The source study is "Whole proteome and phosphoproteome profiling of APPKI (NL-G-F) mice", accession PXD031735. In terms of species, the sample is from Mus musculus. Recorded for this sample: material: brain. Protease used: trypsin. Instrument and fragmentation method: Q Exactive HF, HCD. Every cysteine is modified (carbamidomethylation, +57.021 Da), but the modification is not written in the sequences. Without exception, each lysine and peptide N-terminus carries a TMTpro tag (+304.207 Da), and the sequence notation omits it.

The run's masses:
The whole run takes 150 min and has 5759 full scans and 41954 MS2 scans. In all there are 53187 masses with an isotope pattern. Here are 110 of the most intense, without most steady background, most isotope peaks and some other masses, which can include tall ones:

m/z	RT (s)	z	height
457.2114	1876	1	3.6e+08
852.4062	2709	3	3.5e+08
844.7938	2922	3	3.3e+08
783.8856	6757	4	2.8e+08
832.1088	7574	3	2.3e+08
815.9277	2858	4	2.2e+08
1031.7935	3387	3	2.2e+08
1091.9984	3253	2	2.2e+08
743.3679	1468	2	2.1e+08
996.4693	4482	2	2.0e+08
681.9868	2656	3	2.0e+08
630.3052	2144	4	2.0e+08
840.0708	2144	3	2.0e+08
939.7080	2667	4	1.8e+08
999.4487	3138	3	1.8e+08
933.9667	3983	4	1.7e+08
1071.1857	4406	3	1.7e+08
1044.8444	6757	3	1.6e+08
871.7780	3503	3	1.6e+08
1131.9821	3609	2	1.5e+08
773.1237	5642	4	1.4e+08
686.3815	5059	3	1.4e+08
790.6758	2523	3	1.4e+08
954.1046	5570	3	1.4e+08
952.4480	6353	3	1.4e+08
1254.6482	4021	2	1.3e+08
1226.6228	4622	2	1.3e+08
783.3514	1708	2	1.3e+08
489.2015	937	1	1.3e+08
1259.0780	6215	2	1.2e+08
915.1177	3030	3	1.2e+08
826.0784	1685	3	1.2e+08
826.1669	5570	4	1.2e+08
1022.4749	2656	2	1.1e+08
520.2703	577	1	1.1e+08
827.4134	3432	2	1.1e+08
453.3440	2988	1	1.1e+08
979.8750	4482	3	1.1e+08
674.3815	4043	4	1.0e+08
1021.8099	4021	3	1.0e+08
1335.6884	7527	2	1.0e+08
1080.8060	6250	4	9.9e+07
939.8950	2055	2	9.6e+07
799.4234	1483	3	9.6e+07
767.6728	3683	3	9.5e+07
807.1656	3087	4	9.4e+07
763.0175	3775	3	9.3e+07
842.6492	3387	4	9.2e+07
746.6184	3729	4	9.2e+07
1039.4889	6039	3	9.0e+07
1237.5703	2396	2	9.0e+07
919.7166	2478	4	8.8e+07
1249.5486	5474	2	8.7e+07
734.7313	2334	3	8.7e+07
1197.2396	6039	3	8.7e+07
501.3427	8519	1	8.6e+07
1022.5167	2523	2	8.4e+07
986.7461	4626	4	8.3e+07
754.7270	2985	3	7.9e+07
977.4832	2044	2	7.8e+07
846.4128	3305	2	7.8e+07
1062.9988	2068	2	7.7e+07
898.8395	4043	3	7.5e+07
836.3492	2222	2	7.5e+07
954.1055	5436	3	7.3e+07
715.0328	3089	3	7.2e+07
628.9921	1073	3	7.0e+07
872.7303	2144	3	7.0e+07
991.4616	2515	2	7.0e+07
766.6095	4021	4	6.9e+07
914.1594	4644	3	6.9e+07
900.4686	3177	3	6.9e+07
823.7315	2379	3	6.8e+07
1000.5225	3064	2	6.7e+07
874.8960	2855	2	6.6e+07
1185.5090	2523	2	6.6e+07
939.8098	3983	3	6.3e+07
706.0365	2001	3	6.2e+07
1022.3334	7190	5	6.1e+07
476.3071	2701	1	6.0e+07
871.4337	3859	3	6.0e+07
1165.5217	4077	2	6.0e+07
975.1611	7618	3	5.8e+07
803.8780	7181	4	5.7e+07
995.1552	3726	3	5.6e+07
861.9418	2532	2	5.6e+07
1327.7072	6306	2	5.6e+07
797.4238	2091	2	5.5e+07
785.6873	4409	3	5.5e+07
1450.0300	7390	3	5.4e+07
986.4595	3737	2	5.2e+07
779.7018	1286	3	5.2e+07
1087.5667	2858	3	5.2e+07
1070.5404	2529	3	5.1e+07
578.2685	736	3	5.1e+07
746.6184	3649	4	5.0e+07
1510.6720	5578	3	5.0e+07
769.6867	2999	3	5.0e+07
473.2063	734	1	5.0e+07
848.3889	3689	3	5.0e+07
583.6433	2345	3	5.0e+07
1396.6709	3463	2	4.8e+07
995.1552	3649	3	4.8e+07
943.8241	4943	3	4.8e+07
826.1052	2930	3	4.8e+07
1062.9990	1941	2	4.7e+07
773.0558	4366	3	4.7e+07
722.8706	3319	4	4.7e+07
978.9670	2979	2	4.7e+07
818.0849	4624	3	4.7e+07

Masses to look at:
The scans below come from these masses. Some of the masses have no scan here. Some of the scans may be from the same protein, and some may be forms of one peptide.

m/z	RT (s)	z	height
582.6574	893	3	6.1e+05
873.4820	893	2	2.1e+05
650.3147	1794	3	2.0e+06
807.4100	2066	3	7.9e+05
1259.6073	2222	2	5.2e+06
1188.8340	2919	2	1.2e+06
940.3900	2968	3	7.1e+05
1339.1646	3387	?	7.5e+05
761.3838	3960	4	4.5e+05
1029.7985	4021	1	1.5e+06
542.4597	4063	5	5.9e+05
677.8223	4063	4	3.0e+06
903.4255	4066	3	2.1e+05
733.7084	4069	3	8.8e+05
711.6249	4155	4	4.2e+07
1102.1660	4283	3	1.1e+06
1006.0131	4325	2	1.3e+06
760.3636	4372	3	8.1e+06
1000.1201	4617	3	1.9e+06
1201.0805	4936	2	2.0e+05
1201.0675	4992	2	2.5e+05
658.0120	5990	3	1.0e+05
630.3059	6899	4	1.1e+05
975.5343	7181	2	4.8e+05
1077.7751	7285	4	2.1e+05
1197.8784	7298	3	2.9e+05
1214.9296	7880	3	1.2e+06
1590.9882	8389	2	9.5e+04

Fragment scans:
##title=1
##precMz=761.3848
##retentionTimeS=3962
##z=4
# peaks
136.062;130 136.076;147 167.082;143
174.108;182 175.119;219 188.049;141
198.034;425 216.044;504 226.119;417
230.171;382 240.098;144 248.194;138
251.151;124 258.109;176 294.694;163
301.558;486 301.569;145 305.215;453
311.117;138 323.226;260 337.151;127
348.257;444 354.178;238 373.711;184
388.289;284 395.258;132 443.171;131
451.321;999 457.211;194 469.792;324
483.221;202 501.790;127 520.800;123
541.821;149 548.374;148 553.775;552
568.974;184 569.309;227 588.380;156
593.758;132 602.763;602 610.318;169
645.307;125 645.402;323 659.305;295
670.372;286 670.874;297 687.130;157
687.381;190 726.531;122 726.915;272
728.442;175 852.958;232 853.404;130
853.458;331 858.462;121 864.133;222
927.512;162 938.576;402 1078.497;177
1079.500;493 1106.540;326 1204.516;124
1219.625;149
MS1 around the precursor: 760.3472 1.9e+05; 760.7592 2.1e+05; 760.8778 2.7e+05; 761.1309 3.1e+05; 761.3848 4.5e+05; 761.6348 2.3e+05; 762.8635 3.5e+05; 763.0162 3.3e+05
Call: SRS(ph)ESSADIPQQELQPLM(ox)GHK
Est. probability: 45%
Lower-ranked matches: S(ph)RSESSADIPQQELQPLM(ox)GHK 20%; SRSES(ph)SADIPQQELQPLM(ox)GHK 10%; SRSESS(ph)ADIPQQELQPLM(ox)GHK 10%
Protein: Sodium/hydrogen exchanger 5 (Slc9a5, B2RXE2)
Interpreted peaks for the first candidate: 294.694: y2(2+), 305.215: cleaved tag, 354.178: internal PQQ, 373.711: b4-98(2+), 451.321: y1, 457.211: b5-18(2+), 469.792: y6-64(2+), 483.221: internal PQQE, 501.790: y6(2+), 553.775: b8-98(2+), 588.380: y2, 593.758: b8-18(2+), 602.763: b8(2+), 610.318: b9-98(2+), 645.402: y3, 659.305: b9(2+), 728.442: y4-64, 938.576: y6-64, 1106.540: b8-98, 1204.516: b8, 1219.625: b9-98

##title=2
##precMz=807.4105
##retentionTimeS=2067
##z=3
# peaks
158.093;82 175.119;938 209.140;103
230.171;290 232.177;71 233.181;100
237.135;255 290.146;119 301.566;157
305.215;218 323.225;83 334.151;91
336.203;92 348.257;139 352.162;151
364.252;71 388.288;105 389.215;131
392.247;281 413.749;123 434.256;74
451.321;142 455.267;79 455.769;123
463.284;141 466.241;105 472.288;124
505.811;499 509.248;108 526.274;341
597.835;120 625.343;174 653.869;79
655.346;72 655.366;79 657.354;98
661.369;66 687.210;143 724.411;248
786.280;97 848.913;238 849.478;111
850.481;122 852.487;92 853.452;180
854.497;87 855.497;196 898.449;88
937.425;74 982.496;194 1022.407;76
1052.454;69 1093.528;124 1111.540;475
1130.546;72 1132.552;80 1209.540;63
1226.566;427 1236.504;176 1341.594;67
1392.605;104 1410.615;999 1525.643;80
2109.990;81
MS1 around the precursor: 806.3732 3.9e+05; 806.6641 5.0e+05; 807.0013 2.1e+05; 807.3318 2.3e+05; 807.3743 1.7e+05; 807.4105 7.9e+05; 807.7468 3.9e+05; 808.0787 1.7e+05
Call: SAKDS(-h2o)DDEEEVVHVDR
Est. probability: 90%
Protein: Syntaxin-1B (Stx1b, P61264)
Interpreted peaks: 158.093: y1-17, 175.119: y1, 209.140: internal VH-28, 237.135: internal VH, 290.146: y2, 305.215: cleaved tag, 336.203: internal VVH, 352.162: internal HVD, 364.252: a1, 389.215: y3, 392.247: b1, 463.284: b2, 505.811: b4(2+), 509.248: y4-17, 526.274: y4, 597.835: b6(2+), 625.343: y5, 655.346: b7(2+), 724.411: y6, 848.913: b10(2+), 853.452: y7, 898.449: b11(2+), 982.496: y8, 1093.528: y9-18, 1111.540: y9, 1209.540: y10-17, 1226.566: y10, 1341.594: y11, 1392.605: y12-18, 1410.615: y12, 1525.643: y13

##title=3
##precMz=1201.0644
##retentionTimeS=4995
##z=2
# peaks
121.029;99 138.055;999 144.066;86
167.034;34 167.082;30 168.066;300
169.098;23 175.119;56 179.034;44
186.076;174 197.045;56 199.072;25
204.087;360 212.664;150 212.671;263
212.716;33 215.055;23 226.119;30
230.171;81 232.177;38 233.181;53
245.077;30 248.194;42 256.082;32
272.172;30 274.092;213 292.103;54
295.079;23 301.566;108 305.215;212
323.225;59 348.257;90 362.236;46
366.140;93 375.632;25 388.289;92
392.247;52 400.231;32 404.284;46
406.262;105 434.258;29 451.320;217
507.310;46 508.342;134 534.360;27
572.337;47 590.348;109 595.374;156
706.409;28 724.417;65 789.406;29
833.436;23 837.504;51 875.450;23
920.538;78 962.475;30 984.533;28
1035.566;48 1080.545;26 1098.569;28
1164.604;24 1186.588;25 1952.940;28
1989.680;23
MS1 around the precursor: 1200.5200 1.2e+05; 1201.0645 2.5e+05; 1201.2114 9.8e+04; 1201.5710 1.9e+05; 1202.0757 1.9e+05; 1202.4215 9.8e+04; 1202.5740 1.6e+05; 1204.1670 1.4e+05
Call: TTT(ph)NEELEDM(ox)LESGK
Est. probability: 90%
Protein: Syntaxin-1B (Stx1b, P61264)
Interpreted peaks: 305.215: cleaved tag, 406.262: b1, 451.320: y1, 507.310: b2, 508.342: y2, 590.348: b3-98, 595.374: y3, 706.409: y4-18, 724.417: y4, 833.436: b5-98, 837.504: y5, 920.538: y6-64, 962.475: b6-98, 984.533: y6, 1035.566: y7-64, 1164.604: y8-64

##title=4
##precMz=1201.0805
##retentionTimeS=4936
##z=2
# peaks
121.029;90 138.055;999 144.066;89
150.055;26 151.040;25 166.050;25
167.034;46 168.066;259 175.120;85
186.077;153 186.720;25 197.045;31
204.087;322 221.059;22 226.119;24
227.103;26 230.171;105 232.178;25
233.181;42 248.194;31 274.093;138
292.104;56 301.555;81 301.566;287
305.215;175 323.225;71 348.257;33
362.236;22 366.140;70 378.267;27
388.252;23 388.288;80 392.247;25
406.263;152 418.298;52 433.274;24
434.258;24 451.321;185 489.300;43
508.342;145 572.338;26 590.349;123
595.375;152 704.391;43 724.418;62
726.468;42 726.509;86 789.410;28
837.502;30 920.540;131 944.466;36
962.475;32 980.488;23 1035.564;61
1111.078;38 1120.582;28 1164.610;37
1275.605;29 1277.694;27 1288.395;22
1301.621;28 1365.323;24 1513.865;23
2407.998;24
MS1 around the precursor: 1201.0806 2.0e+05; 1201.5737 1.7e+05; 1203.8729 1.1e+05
Same precursor as scan 3. A modification may sit on another residue here, which would move the fragments between the two sites. Shared peaks include scan 3's b1, y1, y2, y3, y4 and y5.
Call: TT(ph)TNEELEDM(ox)LESGK
Est. probability: 50%
Lower-ranked matches: TTT(ph)NEELEDM(ox)LESGK 35%
Protein: Syntaxin-1B (Stx1b, P61264)
Interpreted peaks for the first candidate: 305.215: cleaved tag, 378.267: a1, 406.263: b1, 451.321: y1, 489.300: b2-98, 508.342: y2, 590.349: b3-98, 595.375: y3, 704.391: b4-98, 724.418: y4, 837.502: y5, 920.540: y6-64, 962.475: b6-98, 1035.564: y7-64, 1164.610: y8-64, 1277.694: y9-64

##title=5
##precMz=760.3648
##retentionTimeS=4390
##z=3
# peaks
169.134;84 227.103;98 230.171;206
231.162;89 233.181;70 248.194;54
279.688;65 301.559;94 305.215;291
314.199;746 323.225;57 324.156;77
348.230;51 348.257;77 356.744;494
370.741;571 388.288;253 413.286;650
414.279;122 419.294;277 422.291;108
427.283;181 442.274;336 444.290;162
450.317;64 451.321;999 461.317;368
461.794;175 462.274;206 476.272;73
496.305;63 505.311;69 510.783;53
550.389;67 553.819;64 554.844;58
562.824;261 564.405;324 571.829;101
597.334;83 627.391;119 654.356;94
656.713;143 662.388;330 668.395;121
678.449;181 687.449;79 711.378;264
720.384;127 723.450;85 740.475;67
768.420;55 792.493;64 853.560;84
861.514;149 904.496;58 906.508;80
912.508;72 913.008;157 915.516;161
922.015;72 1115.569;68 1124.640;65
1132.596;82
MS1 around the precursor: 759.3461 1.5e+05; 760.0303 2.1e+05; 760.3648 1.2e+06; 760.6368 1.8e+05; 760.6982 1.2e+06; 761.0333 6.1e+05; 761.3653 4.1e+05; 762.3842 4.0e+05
Call: RPS(ph)LIS(ph)SDS(ph)NNLK
Est. probability: 80%
Lower-ranked matches: RPS(ph)LIS(ph)S(ph)DSNNLK 15%
Protein: Transmembrane protein 25 (Tmem25, Q9DCF1)
Interpreted peaks for the first candidate: 231.162: b1(2+), 279.688: b2(2+), 305.215: cleaved tag, 314.199: b3-98(2+), 370.741: b4-98(2+), 427.283: b5-98(2+), 451.321: y1, 461.317: b1, 476.272: b5(2+), 510.783: b6-98(2+), 564.405: y2, 627.391: b3-98, 678.449: y3, 740.475: b4-98, 792.493: y4, 853.560: b5-98, 861.514: y5-98

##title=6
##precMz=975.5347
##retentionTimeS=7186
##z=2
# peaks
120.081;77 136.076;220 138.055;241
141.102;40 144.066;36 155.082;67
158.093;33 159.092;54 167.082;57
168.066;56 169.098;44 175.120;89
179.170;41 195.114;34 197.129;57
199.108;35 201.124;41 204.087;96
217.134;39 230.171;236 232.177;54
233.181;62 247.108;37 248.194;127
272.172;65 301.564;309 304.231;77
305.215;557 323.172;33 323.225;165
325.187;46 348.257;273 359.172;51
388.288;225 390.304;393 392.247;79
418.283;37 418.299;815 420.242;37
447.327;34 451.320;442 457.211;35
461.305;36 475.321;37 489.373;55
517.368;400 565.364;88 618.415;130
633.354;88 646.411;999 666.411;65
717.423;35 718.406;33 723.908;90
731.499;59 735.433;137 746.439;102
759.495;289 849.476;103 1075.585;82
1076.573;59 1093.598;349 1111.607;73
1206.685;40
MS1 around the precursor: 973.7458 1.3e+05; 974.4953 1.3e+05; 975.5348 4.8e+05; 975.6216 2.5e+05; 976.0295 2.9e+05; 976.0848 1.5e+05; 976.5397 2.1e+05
Call: IVEIPFNS(ph)TNK
Est. probability: 98%
Protein: Sodium/potassium-transporting ATPase subunit alpha-1 (Atp1a1, Q8VDN2)
Interpreted peaks: 120.081: F immonium, 305.215: cleaved tag, 359.172: internal PFN, 390.304: a1, 418.299: b1, 451.320: y1, 489.373: a2, 517.368: b2, 565.364: y2, 618.415: a3, 646.411: b3, 666.411: y3, 731.499: a4, 735.433: y4-98, 759.495: b4, 849.476: y5-98, 1093.598: y7-98, 1206.685: y8-98

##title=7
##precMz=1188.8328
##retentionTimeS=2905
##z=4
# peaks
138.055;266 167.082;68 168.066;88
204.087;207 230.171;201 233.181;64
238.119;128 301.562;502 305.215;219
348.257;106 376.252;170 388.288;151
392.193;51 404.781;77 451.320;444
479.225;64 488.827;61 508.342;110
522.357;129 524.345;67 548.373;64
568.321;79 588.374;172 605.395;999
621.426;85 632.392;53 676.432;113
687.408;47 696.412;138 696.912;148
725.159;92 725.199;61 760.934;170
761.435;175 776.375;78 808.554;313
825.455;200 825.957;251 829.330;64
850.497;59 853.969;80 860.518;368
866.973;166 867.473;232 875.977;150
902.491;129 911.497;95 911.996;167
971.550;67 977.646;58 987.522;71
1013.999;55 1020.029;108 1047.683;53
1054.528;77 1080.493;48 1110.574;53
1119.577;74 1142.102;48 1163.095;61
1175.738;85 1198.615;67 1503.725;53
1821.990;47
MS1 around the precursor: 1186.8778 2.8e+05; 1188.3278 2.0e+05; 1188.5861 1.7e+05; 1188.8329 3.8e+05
Call: AKPAAQSEEETATS(ph)PAASPTPQSAERS(ph)PSQEPSAPGK as its M+2 isotope
Est. probability: 15%
Lower-ranked matches: AKPAAQSEEETATSPAASPT(ph)PQSAERS(ph)PSQEPSAPGK as its M+2 isotope 15%; AKPAAQSEEETATSPAAS(ph)PTPQSAERS(ph)PSQEPSAPGK as its M+2 isotope 15%
Protein: Eukaryotic translation initiation factor 3 subunit B (Eif3b, Q8JZQ9), if the peptide is right
Interpreted peaks for the first candidate: 305.215: cleaved tag, 348.257: a1, 376.252: b1, 404.781: b2(2+), 451.320: y1, 488.827: b4(2+), 508.342: y2, 524.345: b5(2+), 588.374: b6(2+), 605.395: y3, 676.432: y4, 687.408: b8-18(2+), 696.412: b8(2+), 696.912: b8(2+) iso1, 760.934: b9(2+), 761.435: b9(2+) iso1, 808.554: b2, 825.455: b10(2+), 825.957: b10(2+) iso1, 860.518: y6, 866.973: b11-18(2+), 867.473: b11-17(2+), 875.977: b11(2+), 902.491: b12-18(2+), 911.497: b12(2+), 911.996: b12(2+) iso1, 971.550: y7-18, 1020.029: y17-98(2+), 1047.683: b5, 1175.738: b6, 1821.990: b12

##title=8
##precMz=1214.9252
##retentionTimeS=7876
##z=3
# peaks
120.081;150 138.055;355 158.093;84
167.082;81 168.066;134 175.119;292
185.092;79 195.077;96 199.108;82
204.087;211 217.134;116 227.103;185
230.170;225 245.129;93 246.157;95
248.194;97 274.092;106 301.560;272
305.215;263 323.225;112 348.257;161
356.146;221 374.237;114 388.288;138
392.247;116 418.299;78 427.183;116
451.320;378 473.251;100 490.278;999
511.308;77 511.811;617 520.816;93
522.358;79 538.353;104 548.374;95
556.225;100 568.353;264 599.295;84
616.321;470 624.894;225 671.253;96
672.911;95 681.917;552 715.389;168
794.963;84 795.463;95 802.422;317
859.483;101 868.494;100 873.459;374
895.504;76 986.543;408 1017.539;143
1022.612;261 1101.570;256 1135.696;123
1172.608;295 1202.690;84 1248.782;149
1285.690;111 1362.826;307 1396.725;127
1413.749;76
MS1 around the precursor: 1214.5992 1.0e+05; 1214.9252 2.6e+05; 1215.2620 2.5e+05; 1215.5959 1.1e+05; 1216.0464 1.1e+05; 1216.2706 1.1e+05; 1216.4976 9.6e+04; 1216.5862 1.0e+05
Call: SKT(ph)DLLNPEEAEDQLADIASVGS(ph)PFAR as its M+1 isotope
Est. probability: 70%
Lower-ranked matches: S(ph)KTDLLNPEEAEDQLADIASVGS(ph)PFAR as its M+1 isotope 25%
Protein: Voltage-dependent P/Q-type calcium channel subunit alpha-1A (Cacna1a, P97445)
Interpreted peaks for the first candidate: 120.081: F immonium, 158.093: y1-17, 175.119: y1, 199.108: internal PE-28, 217.134: internal PF-28, 227.103: internal PE, 245.129: internal PF, 246.157: y2, 305.215: cleaved tag, 356.146: internal PEE, 392.247: b1, 427.183: internal PEEA, 473.251: y4-17, 490.278: y4, 511.811: b4-98(2+), 556.225: internal PEEAE, 568.353: b5-98(2+), 616.321: y6-98, 624.894: b6-98(2+), 671.253: internal PEEAED, 681.917: b7-98(2+), 715.389: y7-98, 794.963: b9-98(2+), 795.463: b9-98(2+) iso1, 802.422: y8-98, 859.483: b10-98(2+), 873.459: y9-98, 986.543: y10-98, 1022.612: b4-98, 1101.570: y11-98, 1135.696: b5-98, 1172.608: y12-98, 1248.782: b6-98, 1285.690: y13-98, 1362.826: b7-98, 1413.749: y14-98

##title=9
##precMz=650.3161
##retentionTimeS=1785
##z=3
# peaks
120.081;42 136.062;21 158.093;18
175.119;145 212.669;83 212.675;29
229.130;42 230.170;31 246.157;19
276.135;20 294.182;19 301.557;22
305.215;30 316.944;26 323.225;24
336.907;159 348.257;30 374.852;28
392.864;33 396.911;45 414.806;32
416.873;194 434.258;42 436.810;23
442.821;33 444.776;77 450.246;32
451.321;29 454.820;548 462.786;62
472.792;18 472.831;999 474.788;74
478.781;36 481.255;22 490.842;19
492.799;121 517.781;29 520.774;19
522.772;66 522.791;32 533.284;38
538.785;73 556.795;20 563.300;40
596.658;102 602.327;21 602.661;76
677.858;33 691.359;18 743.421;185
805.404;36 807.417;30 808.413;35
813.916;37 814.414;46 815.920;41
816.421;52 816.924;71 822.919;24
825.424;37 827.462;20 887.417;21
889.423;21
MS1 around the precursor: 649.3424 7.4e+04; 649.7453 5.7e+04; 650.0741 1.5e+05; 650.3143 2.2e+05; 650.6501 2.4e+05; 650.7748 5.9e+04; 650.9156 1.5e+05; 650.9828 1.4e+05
Call: EEQNRT(ph)PLM(ox)FQR
Est. probability: 90%
Protein: Voltage-dependent P/Q-type calcium channel subunit alpha-1A (Cacna1a, P97445)
Interpreted peaks: 120.081: F immonium, 158.093: y1-17, 175.119: y1, 305.215: cleaved tag, 434.258: b1, 450.246: y3, 481.255: b5(2+), 522.772: b6-98(2+), 533.284: y4-64, 563.300: b2, 691.359: b3, 743.421: y6-64, 805.404: b4, 807.417: y6

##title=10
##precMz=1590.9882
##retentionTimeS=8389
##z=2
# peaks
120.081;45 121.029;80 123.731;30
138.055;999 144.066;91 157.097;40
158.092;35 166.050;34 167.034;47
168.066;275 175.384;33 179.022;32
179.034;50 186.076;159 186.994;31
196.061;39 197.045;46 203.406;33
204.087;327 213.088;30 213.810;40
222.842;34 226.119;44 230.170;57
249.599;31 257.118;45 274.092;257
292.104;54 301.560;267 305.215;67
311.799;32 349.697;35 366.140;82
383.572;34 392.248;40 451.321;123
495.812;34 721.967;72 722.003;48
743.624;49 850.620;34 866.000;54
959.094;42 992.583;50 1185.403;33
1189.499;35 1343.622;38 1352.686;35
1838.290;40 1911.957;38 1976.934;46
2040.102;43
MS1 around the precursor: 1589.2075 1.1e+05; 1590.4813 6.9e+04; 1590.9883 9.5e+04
Call: no confident match

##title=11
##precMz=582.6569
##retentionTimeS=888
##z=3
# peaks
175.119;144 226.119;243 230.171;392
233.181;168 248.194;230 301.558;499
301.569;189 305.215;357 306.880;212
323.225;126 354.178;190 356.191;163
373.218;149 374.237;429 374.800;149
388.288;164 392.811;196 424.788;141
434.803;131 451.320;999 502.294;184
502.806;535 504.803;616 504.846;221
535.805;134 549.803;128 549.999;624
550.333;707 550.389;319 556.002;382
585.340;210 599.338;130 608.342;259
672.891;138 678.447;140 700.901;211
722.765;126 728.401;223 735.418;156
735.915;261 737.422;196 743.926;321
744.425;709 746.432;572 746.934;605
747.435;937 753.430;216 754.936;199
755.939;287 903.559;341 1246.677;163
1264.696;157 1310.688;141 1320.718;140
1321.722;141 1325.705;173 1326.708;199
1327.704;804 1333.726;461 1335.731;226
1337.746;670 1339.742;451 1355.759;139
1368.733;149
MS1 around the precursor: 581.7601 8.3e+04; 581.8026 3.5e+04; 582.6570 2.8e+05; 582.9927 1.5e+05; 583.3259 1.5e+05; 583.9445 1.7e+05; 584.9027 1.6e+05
Call: S(ph)QSRPQQVK
Est. probability: 85%
Lower-ranked matches: SQS(ph)RPQQVK 10%
Protein: Prickle-like protein 1 (Prickle1, Q3U5C7)
Interpreted peaks for the first candidate: 305.215: cleaved tag, 373.218: b4-98(2+), 451.320: y1, 502.294: b2-98, 549.803: b7-98(2+), 549.999: precursor-98(3+), 550.333: precursor-98(3+) iso1, 550.389: y2, 599.338: b8-98(2+), 678.447: y3, 903.559: y5

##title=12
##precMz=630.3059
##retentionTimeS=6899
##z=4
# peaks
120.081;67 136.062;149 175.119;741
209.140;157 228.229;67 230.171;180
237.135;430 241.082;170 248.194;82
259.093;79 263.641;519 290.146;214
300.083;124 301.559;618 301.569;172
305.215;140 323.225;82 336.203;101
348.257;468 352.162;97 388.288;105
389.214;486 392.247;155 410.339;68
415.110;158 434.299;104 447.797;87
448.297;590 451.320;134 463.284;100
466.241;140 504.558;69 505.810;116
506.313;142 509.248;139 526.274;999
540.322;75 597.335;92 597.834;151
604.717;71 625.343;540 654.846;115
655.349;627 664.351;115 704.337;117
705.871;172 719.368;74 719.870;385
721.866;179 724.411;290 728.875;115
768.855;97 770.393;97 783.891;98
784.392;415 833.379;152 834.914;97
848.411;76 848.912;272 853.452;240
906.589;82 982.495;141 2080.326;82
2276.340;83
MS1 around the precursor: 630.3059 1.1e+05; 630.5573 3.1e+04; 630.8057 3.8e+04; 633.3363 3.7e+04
Relative to scan 2, the neutral mass is about 97.98 Da heavier. Recurring here: that scan's y1, y2, y3, y4, y5, y6, y7 and y8. Moved by the same mass, divided by the ion's charge: that scan's b7(2+) to 704.337.
Call: SAKDS(ph)DDEEEVVHVDR
Est. probability: 99%
Protein: Syntaxin-1B (Stx1b, P61264)
Interpreted peaks: 175.119: y1, 209.140: internal VH-28, 237.135: internal VH, 241.082: internal EE-18, 259.093: internal EE, 263.641: y4(2+), 290.146: y2, 305.215: cleaved tag, 336.203: internal VVH, 352.162: internal HVD, 389.214: y3, 392.247: b1, 448.297: b3(2+), 463.284: b2, 505.810: b4(2+), 506.313: b4(2+) iso1, 509.248: y4-17, 526.274: y4, 540.322: b5-98(2+), 597.834: b6-98(2+), 625.343: y5, 655.349: b7-98(2+), 704.337: b7(2+), 719.870: b8-98(2+), 724.411: y6, 768.855: b8(2+), 784.392: b9-98(2+), 833.379: b9(2+), 848.912: b10-98(2+), 853.452: y7, 982.495: y8

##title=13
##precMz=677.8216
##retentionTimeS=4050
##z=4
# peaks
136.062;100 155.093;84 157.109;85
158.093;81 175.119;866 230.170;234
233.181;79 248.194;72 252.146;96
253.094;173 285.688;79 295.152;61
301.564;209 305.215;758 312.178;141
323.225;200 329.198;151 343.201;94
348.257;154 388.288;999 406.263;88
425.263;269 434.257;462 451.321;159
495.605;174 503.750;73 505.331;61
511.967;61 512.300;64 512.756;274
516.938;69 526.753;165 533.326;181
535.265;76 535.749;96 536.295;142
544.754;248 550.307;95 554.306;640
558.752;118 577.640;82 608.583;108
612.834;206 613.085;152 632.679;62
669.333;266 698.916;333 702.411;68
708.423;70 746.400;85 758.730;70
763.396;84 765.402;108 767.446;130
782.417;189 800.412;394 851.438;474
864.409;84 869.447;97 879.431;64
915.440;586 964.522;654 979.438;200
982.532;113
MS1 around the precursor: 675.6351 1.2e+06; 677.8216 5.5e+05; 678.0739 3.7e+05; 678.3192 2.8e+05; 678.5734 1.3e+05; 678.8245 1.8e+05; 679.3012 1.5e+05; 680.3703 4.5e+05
Call: EVS(ph)M(ox)DDHKLS(ph)LDELHR
Est. probability: 99%
Protein: Sodium/potassium-transporting ATPase subunit alpha-1 (Atp1a1, Q8VDN2)
Interpreted peaks: 157.109: y1-18, 158.093: y1-17, 175.119: y1, 253.094: internal DH, 295.152: y2-17, 305.215: cleaved tag, 312.178: y2, 406.263: a1, 425.263: y3, 434.257: b1, 505.331: a2, 533.326: b2, 536.295: y4-18, 554.306: y4, 558.752: b7-98(2+), 669.333: y5, 698.916: y9-98(2+), 767.446: y10-98(2+), 782.417: y6, 851.438: y7-98, 864.409: b5-98, 964.522: y8-98, 979.438: b6-98

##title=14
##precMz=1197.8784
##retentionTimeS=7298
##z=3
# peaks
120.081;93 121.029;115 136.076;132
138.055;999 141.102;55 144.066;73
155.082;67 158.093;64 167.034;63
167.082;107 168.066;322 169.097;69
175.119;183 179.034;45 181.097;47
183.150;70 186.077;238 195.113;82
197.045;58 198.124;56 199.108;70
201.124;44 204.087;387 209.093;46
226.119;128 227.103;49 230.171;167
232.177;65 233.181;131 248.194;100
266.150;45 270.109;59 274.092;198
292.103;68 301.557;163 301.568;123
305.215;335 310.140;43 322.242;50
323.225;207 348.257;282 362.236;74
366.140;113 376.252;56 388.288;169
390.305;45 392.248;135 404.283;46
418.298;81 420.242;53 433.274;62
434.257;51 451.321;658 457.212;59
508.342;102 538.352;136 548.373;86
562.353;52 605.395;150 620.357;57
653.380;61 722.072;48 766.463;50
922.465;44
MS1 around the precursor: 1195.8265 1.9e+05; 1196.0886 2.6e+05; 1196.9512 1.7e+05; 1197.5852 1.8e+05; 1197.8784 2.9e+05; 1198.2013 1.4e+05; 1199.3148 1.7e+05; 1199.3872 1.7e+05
Call: no peptide assigned

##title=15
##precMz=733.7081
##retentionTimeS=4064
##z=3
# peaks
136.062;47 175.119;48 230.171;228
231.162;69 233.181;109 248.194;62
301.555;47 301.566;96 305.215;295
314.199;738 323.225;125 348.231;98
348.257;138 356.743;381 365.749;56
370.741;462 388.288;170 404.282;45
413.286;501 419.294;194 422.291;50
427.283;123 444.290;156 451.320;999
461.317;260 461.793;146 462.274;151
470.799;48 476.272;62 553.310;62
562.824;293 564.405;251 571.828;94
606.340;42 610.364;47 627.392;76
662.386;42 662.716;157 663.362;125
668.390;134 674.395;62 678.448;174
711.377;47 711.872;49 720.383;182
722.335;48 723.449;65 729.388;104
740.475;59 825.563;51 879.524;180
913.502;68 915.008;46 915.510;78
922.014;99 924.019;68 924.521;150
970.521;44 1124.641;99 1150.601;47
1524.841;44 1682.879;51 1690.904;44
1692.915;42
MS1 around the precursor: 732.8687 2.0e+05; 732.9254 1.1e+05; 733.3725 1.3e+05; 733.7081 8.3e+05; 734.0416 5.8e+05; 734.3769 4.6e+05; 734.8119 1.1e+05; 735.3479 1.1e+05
Call: RPS(ph)LISS(ph)DSNNLK
Est. probability: 60%
Lower-ranked matches: RPS(ph)LISSDS(ph)NNLK 30%; RPS(ph)LIS(ph)SDSNNLK 5%
Protein: Transmembrane protein 25 (Tmem25, Q9DCF1)
Interpreted peaks for the first candidate: 231.162: b1(2+), 305.215: cleaved tag, 314.199: b3-98(2+), 370.741: b4-98(2+), 427.283: b5-98(2+), 451.320: y1, 461.317: b1, 470.799: b6-98(2+), 476.272: b5(2+), 564.405: y2, 627.392: b3-98, 678.448: y3, 740.475: b4-98, 879.524: y5, 1150.601: y8-98

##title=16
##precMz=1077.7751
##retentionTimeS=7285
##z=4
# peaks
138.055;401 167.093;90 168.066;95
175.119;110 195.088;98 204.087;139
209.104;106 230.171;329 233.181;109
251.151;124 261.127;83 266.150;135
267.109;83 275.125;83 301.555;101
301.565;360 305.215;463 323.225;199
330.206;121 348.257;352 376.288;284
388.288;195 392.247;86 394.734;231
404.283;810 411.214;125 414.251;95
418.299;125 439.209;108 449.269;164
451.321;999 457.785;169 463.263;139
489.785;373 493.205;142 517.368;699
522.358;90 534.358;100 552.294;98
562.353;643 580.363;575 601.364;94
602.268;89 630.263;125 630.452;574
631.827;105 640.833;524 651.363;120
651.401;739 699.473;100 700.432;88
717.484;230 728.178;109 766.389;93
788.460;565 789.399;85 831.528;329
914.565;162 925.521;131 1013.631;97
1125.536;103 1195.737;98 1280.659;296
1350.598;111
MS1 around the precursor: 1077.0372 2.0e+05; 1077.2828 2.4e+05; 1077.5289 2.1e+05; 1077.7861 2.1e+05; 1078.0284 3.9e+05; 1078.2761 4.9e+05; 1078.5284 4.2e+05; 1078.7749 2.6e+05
Call: VILSNM(ox)VS(ph)ISSEPFGHLVDDGDISDPEEHHAEK
Est. probability: 40%
Lower-ranked matches: VILSNM(ox)VSISSEPFGHLVDDGDIS(ph)DPEEHHAEK 30%; VILSNM(ox)VSIS(ph)SEPFGHLVDDGDISDPEEHHAEK 10%; VILSNM(ox)VSISS(ph)EPFGHLVDDGDISDPEEHHAEK 10%
Protein: EARP and GARP complex-interacting protein 1 (Eipr1, Q8K0G5)
Interpreted peaks for the first candidate: 167.093: internal GH-28, 195.088: internal GH, 209.104: internal HA, 251.151: internal HL, 267.109: internal EH, 275.125: internal HH, 305.215: cleaved tag, 376.288: a1, 394.734: y4(2+), 404.283: b1, 439.209: internal PFGH, 451.321: y1, 463.263: y5(2+), 493.205: internal PEEH, 517.368: b2, 552.294: internal PFGHL, 562.353: y2-18, 580.363: y2, 630.263: internal PEEHH, 630.452: b3, 631.827: y8-18(2+), 640.833: y8(2+), 651.363: internal PFGHLV, 651.401: y3, 699.473: b4-18, 717.484: b4, 788.460: y4, 789.399: y11-18(2+), 831.528: b5, 914.565: b6-64, 925.521: y5, 1013.631: b7-64, 1280.659: y8

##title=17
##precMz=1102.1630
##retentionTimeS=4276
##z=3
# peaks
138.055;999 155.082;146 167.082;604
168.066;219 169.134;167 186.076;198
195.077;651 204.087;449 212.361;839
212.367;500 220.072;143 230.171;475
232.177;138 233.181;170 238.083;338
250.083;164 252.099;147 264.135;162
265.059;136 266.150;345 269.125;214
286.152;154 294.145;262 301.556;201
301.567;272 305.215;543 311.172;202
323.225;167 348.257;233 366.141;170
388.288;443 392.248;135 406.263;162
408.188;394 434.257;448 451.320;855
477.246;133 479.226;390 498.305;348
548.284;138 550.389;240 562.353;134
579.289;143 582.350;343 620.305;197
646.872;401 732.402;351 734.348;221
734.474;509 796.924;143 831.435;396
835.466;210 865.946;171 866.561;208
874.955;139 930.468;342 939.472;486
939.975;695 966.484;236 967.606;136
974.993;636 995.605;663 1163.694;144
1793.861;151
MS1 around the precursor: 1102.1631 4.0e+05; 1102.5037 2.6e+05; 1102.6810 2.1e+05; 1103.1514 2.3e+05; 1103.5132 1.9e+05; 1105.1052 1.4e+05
Call: EKEPAEGNES(ph)SEAPS(ph)PVNAM(ox)NSFV
Est. probability: 75%
Lower-ranked matches: EKEPAEGNES(ph)SEAPSPVNAM(ox)NS(ph)FV 10%; EKEPAEGNESS(ph)EAPS(ph)PVNAM(ox)NSFV 5%
Protein: Isoform 3 of Neuronal cell adhesion molecule (Nrcam, Q810U4-3) (or a close relative)
Interpreted peaks for the first candidate: 305.215: cleaved tag, 311.172: internal PVN, 406.263: a1, 434.257: b1, 498.305: b3(2+), 582.350: b5(2+), 620.305: y6-64, 646.872: b6(2+), 732.402: b8(2+), 734.348: y7-64, 796.924: b9(2+), 831.435: b10-98(2+), 866.561: b2, 874.955: b11-98(2+), 930.468: y9-64, 939.472: b12-98(2+), 939.975: b12-98(2+) iso1, 967.606: a3, 974.993: b13-98(2+), 995.605: b3, 1163.694: b5

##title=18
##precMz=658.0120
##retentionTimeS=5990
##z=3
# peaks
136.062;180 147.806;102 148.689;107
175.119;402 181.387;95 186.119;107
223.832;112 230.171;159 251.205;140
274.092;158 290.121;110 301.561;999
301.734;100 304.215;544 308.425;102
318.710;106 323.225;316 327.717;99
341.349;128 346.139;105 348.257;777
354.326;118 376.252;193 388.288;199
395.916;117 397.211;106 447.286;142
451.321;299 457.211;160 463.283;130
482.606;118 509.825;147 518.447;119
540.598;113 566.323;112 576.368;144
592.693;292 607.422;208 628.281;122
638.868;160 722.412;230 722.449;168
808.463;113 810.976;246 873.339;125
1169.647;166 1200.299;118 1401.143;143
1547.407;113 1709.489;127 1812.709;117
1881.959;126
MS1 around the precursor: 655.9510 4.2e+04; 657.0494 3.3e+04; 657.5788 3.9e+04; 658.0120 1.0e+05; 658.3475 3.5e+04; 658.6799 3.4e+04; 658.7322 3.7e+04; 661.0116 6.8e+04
Call: ASINS(ph)LLS(ph)DKR
Est. probability: 99%
Protein: Copper-transporting ATPase 1 (Atp7a, Q64430)
Interpreted peaks: 175.119: y1, 304.215: y2(2+), 348.257: a1, 376.252: b1, 463.283: b2, 576.368: b3, 607.422: y2, 722.449: y3

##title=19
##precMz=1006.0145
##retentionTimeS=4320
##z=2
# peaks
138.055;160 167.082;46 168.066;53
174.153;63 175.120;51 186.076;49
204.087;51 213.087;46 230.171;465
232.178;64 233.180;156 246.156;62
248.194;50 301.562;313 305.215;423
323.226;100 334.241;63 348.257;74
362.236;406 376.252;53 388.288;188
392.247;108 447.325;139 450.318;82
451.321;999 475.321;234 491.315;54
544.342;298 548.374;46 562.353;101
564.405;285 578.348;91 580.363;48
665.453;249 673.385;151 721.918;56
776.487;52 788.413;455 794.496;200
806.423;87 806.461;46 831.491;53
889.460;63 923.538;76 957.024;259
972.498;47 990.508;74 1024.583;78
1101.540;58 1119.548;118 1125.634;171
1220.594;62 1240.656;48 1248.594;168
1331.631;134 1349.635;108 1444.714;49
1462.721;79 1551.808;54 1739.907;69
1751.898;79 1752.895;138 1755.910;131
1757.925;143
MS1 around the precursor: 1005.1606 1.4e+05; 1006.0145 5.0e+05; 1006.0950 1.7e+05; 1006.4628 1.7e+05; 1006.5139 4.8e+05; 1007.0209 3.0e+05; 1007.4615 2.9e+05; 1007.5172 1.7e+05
Call: GLS(ph)EDTTEETLK
Est. probability: 99%
Protein: Nucleolin (Ncl, P09405)
Interpreted peaks: 305.215: cleaved tag, 334.241: a1, 362.236: b1, 447.325: a2, 451.321: y1, 475.321: b2, 544.342: b3-98, 564.405: y2, 665.453: y3, 673.385: b4-98, 776.487: y4-18, 788.413: b5-98, 794.496: y4, 889.460: b6-98, 923.538: y5, 957.024: precursor-98(2+), 990.508: b7-98, 1024.583: y6, 1119.548: b8-98, 1125.634: y7, 1240.656: y8, 1248.594: b9-98, 1349.635: b10-98, 1462.721: b11-98, 1551.808: y11-98

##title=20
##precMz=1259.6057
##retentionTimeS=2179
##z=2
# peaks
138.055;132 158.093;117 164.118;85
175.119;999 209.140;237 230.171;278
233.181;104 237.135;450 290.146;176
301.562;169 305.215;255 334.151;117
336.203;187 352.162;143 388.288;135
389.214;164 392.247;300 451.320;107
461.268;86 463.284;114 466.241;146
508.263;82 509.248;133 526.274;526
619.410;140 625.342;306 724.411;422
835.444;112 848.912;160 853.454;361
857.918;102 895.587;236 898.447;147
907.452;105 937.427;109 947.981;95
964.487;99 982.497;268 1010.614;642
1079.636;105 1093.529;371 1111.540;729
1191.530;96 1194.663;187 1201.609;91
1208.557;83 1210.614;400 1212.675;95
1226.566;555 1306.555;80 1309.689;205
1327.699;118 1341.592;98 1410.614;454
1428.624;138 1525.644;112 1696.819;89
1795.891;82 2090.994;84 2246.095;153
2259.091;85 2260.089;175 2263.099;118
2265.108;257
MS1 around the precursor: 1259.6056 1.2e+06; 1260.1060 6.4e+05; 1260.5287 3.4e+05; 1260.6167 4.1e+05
The same neutral mass as scan 12, in a different charge state, but 79 min earlier. The peaks in common include that scan's y1, y2, y3, y4, y5, y6, y7 and y8.
Call: SAKDS(ph)DDEEEVVHVDR
Est. probability: 99%
Protein: Syntaxin-1B (Stx1b, P61264)
Interpreted peaks: 158.093: y1-17, 175.119: y1, 209.140: internal VH-28, 237.135: internal VH, 290.146: y2, 305.215: cleaved tag, 336.203: internal VVH, 352.162: internal HVD, 389.214: y3, 392.247: b1, 463.284: b2, 508.263: y4-18, 509.248: y4-17, 526.274: y4, 625.342: y5, 724.411: y6, 835.444: y7-18, 848.912: b10-98(2+), 853.454: y7, 895.587: b3, 898.447: b11-98(2+), 947.981: b12-98(2+), 964.487: y8-18, 982.497: y8, 1010.614: b4, 1079.636: b5-98, 1093.529: y9-18, 1111.540: y9, 1194.663: b6-98, 1208.557: y10-18, 1210.614: precursor-98(2+), 1226.566: y10, 1309.689: b7-98, 1341.592: y11, 1410.614: y12-98, 1525.644: y13-98, 1696.819: b10-98, 1795.891: b11-98, 2246.095: b15-98

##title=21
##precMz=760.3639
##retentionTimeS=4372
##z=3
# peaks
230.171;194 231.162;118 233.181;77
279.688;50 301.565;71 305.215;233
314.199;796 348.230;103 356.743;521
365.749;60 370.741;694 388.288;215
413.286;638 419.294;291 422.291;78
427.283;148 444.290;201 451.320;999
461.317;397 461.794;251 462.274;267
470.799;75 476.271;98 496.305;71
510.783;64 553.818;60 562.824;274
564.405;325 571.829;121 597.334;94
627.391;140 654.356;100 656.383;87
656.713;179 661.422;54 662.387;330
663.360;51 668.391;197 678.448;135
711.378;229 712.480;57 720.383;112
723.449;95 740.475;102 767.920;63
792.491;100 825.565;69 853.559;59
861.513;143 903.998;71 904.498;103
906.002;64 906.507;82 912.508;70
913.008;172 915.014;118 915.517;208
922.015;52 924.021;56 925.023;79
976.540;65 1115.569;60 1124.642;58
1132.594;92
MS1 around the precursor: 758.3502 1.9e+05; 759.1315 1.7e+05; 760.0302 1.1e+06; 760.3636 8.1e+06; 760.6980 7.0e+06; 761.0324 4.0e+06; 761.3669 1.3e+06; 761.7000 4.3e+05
Call: RPS(ph)LIS(ph)SDS(ph)NNLK
Est. probability: 50%
Lower-ranked matches: RPS(ph)LISS(ph)DS(ph)NNLK 40%; RPS(ph)LIS(ph)S(ph)DSNNLK 10%
Protein: Transmembrane protein 25 (Tmem25, Q9DCF1)
Interpreted peaks for the first candidate: 231.162: b1(2+), 279.688: b2(2+), 305.215: cleaved tag, 314.199: b3-98(2+), 370.741: b4-98(2+), 427.283: b5-98(2+), 451.320: y1, 461.317: b1, 476.271: b5(2+), 510.783: b6-98(2+), 564.405: y2, 627.391: b3-98, 661.422: y3-17, 678.448: y3, 740.475: b4-98, 792.491: y4, 853.559: b5-98, 861.513: y5-98, 976.540: y6-98

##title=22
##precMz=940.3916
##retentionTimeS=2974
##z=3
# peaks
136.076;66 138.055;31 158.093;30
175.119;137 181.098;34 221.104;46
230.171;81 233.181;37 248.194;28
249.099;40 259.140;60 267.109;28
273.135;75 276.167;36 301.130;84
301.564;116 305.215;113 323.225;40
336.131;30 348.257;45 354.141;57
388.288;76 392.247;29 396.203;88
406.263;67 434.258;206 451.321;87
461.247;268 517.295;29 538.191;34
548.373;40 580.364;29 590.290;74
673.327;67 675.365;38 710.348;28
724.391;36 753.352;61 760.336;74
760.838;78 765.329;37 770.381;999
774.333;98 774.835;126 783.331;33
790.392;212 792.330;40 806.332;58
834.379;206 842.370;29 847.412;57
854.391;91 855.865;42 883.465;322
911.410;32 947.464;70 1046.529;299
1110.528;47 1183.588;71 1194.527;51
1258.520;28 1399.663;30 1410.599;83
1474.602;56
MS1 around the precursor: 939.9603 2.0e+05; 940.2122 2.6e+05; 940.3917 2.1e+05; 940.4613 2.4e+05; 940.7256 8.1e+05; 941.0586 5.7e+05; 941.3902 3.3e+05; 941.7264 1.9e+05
Call: EM(ox)GTDGYS(ph)DSEHYLPM(ox)EGQTR
Est. probability: 60%
Lower-ranked matches: EM(ox)GTDGYSDS(ph)EHYLPM(ox)EGQTR 40%
Protein: Voltage-dependent P/Q-type calcium channel subunit alpha-1A (Cacna1a, P97445)
Interpreted peaks for the first candidate: 136.076: Y immonium, 158.093: y1-17, 175.119: y1, 259.140: y2-17, 276.167: y2, 305.215: cleaved tag, 336.131: internal SEH-18, 354.141: internal SEH, 406.263: a1, 434.258: b1, 461.247: y4, 517.295: b2-64, 590.290: y5, 673.327: y6-64, 675.365: b4-64, 770.381: y7-64, 790.392: b5-64, 806.332: b12-98(2+), 834.379: y7, 847.412: b6-64, 854.391: b5, 883.465: y8-64, 911.410: b6, 947.464: y8, 1046.529: y9-64, 1110.528: y9, 1183.588: y10-64, 1258.520: b9-98, 1399.663: y12-64, 1474.602: b11-98

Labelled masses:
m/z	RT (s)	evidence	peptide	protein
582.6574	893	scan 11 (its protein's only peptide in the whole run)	S(ph)QSRPQQVK (site uncertain)	Prickle1 (rests on one peptide)
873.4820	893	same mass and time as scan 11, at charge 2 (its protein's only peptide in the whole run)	S(ph)QSRPQQVK (site uncertain)	Prickle1 (rests on one peptide)
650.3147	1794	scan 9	EEQNRT(ph)PLM(ox)FQR	Cacna1a
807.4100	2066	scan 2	SAKDS(-h2o)DDEEEVVHVDR	Stx1b
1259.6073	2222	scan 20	SAKDS(ph)DDEEEVVHVDR	Stx1b
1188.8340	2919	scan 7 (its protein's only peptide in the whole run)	AKPAAQSEEETATS(ph)PAASPTPQSAERS(ph)PSQEPSAPGK as its M+2 isotope (only a guess)	Eif3b, if the peptide is right (rests on one peptide)
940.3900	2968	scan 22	EM(ox)GTDGYS(ph)DSEHYLPM(ox)EGQTR (site uncertain)	Cacna1a
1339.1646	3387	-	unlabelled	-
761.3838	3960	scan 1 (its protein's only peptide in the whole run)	SRS(ph)ESSADIPQQELQPLM(ox)GHK (site uncertain)	Slc9a5 (rests on one peptide)
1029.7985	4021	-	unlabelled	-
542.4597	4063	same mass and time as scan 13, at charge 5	EVS(ph)M(ox)DDHKLS(ph)LDELHR	Atp1a1
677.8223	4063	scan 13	EVS(ph)M(ox)DDHKLS(ph)LDELHR	Atp1a1
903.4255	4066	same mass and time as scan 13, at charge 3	EVS(ph)M(ox)DDHKLS(ph)LDELHR	Atp1a1
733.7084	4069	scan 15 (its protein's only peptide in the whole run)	RPS(ph)LISS(ph)DSNNLK (site uncertain)	Tmem25 (rests on one peptide)
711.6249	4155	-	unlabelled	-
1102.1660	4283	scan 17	EKEPAEGNES(ph)SEAPS(ph)PVNAM(ox)NSFV (site uncertain)	Nrcam (or a close relative)
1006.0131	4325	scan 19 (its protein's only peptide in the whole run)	GLS(ph)EDTTEETLK	Ncl (rests on one peptide)
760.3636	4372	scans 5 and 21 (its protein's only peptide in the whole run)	RPS(ph)LIS(ph)SDS(ph)NNLK (site uncertain)	Tmem25 (rests on one peptide)
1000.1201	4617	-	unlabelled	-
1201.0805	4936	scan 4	TT(ph)TNEELEDM(ox)LESGK (site uncertain)	Stx1b
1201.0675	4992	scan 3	TTT(ph)NEELEDM(ox)LESGK	Stx1b
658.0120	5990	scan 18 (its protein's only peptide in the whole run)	ASINS(ph)LLS(ph)DKR	Atp7a (rests on one peptide)
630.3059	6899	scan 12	SAKDS(ph)DDEEEVVHVDR	Stx1b
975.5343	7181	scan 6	IVEIPFNS(ph)TNK	Atp1a1
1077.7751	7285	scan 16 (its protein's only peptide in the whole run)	VILSNM(ox)VS(ph)ISSEPFGHLVDDGDISDPEEHHAEK (site uncertain)	Eipr1 (rests on one peptide)
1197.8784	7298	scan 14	unlabelled	-
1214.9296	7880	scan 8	SKT(ph)DLLNPEEAEDQLADIASVGS(ph)PFAR as its M+1 isotope (site uncertain)	Cacna1a
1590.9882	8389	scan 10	unlabelled	-

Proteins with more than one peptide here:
- Scans 2, 3, 4, 12 and 20: 2 peptides of Syntaxin-1B (Stx1b, P61264). These scans cover residues 10-25 and 158-172 of its 288 residues.
- Scans 6 and 13: 2 peptides of Sodium/potassium-transporting ATPase subunit alpha-1 (Atp1a1, Q8VDN2). These scans cover residues 38-53 and 477-487 of its 1023 residues.
- Scans 8, 9 and 22: 3 peptides of Voltage-dependent P/Q-type calcium channel subunit alpha-1A (Cacna1a, P97445). These scans cover residues 431-457, 1930-1941 and 2021-2041 of its 2368 residues.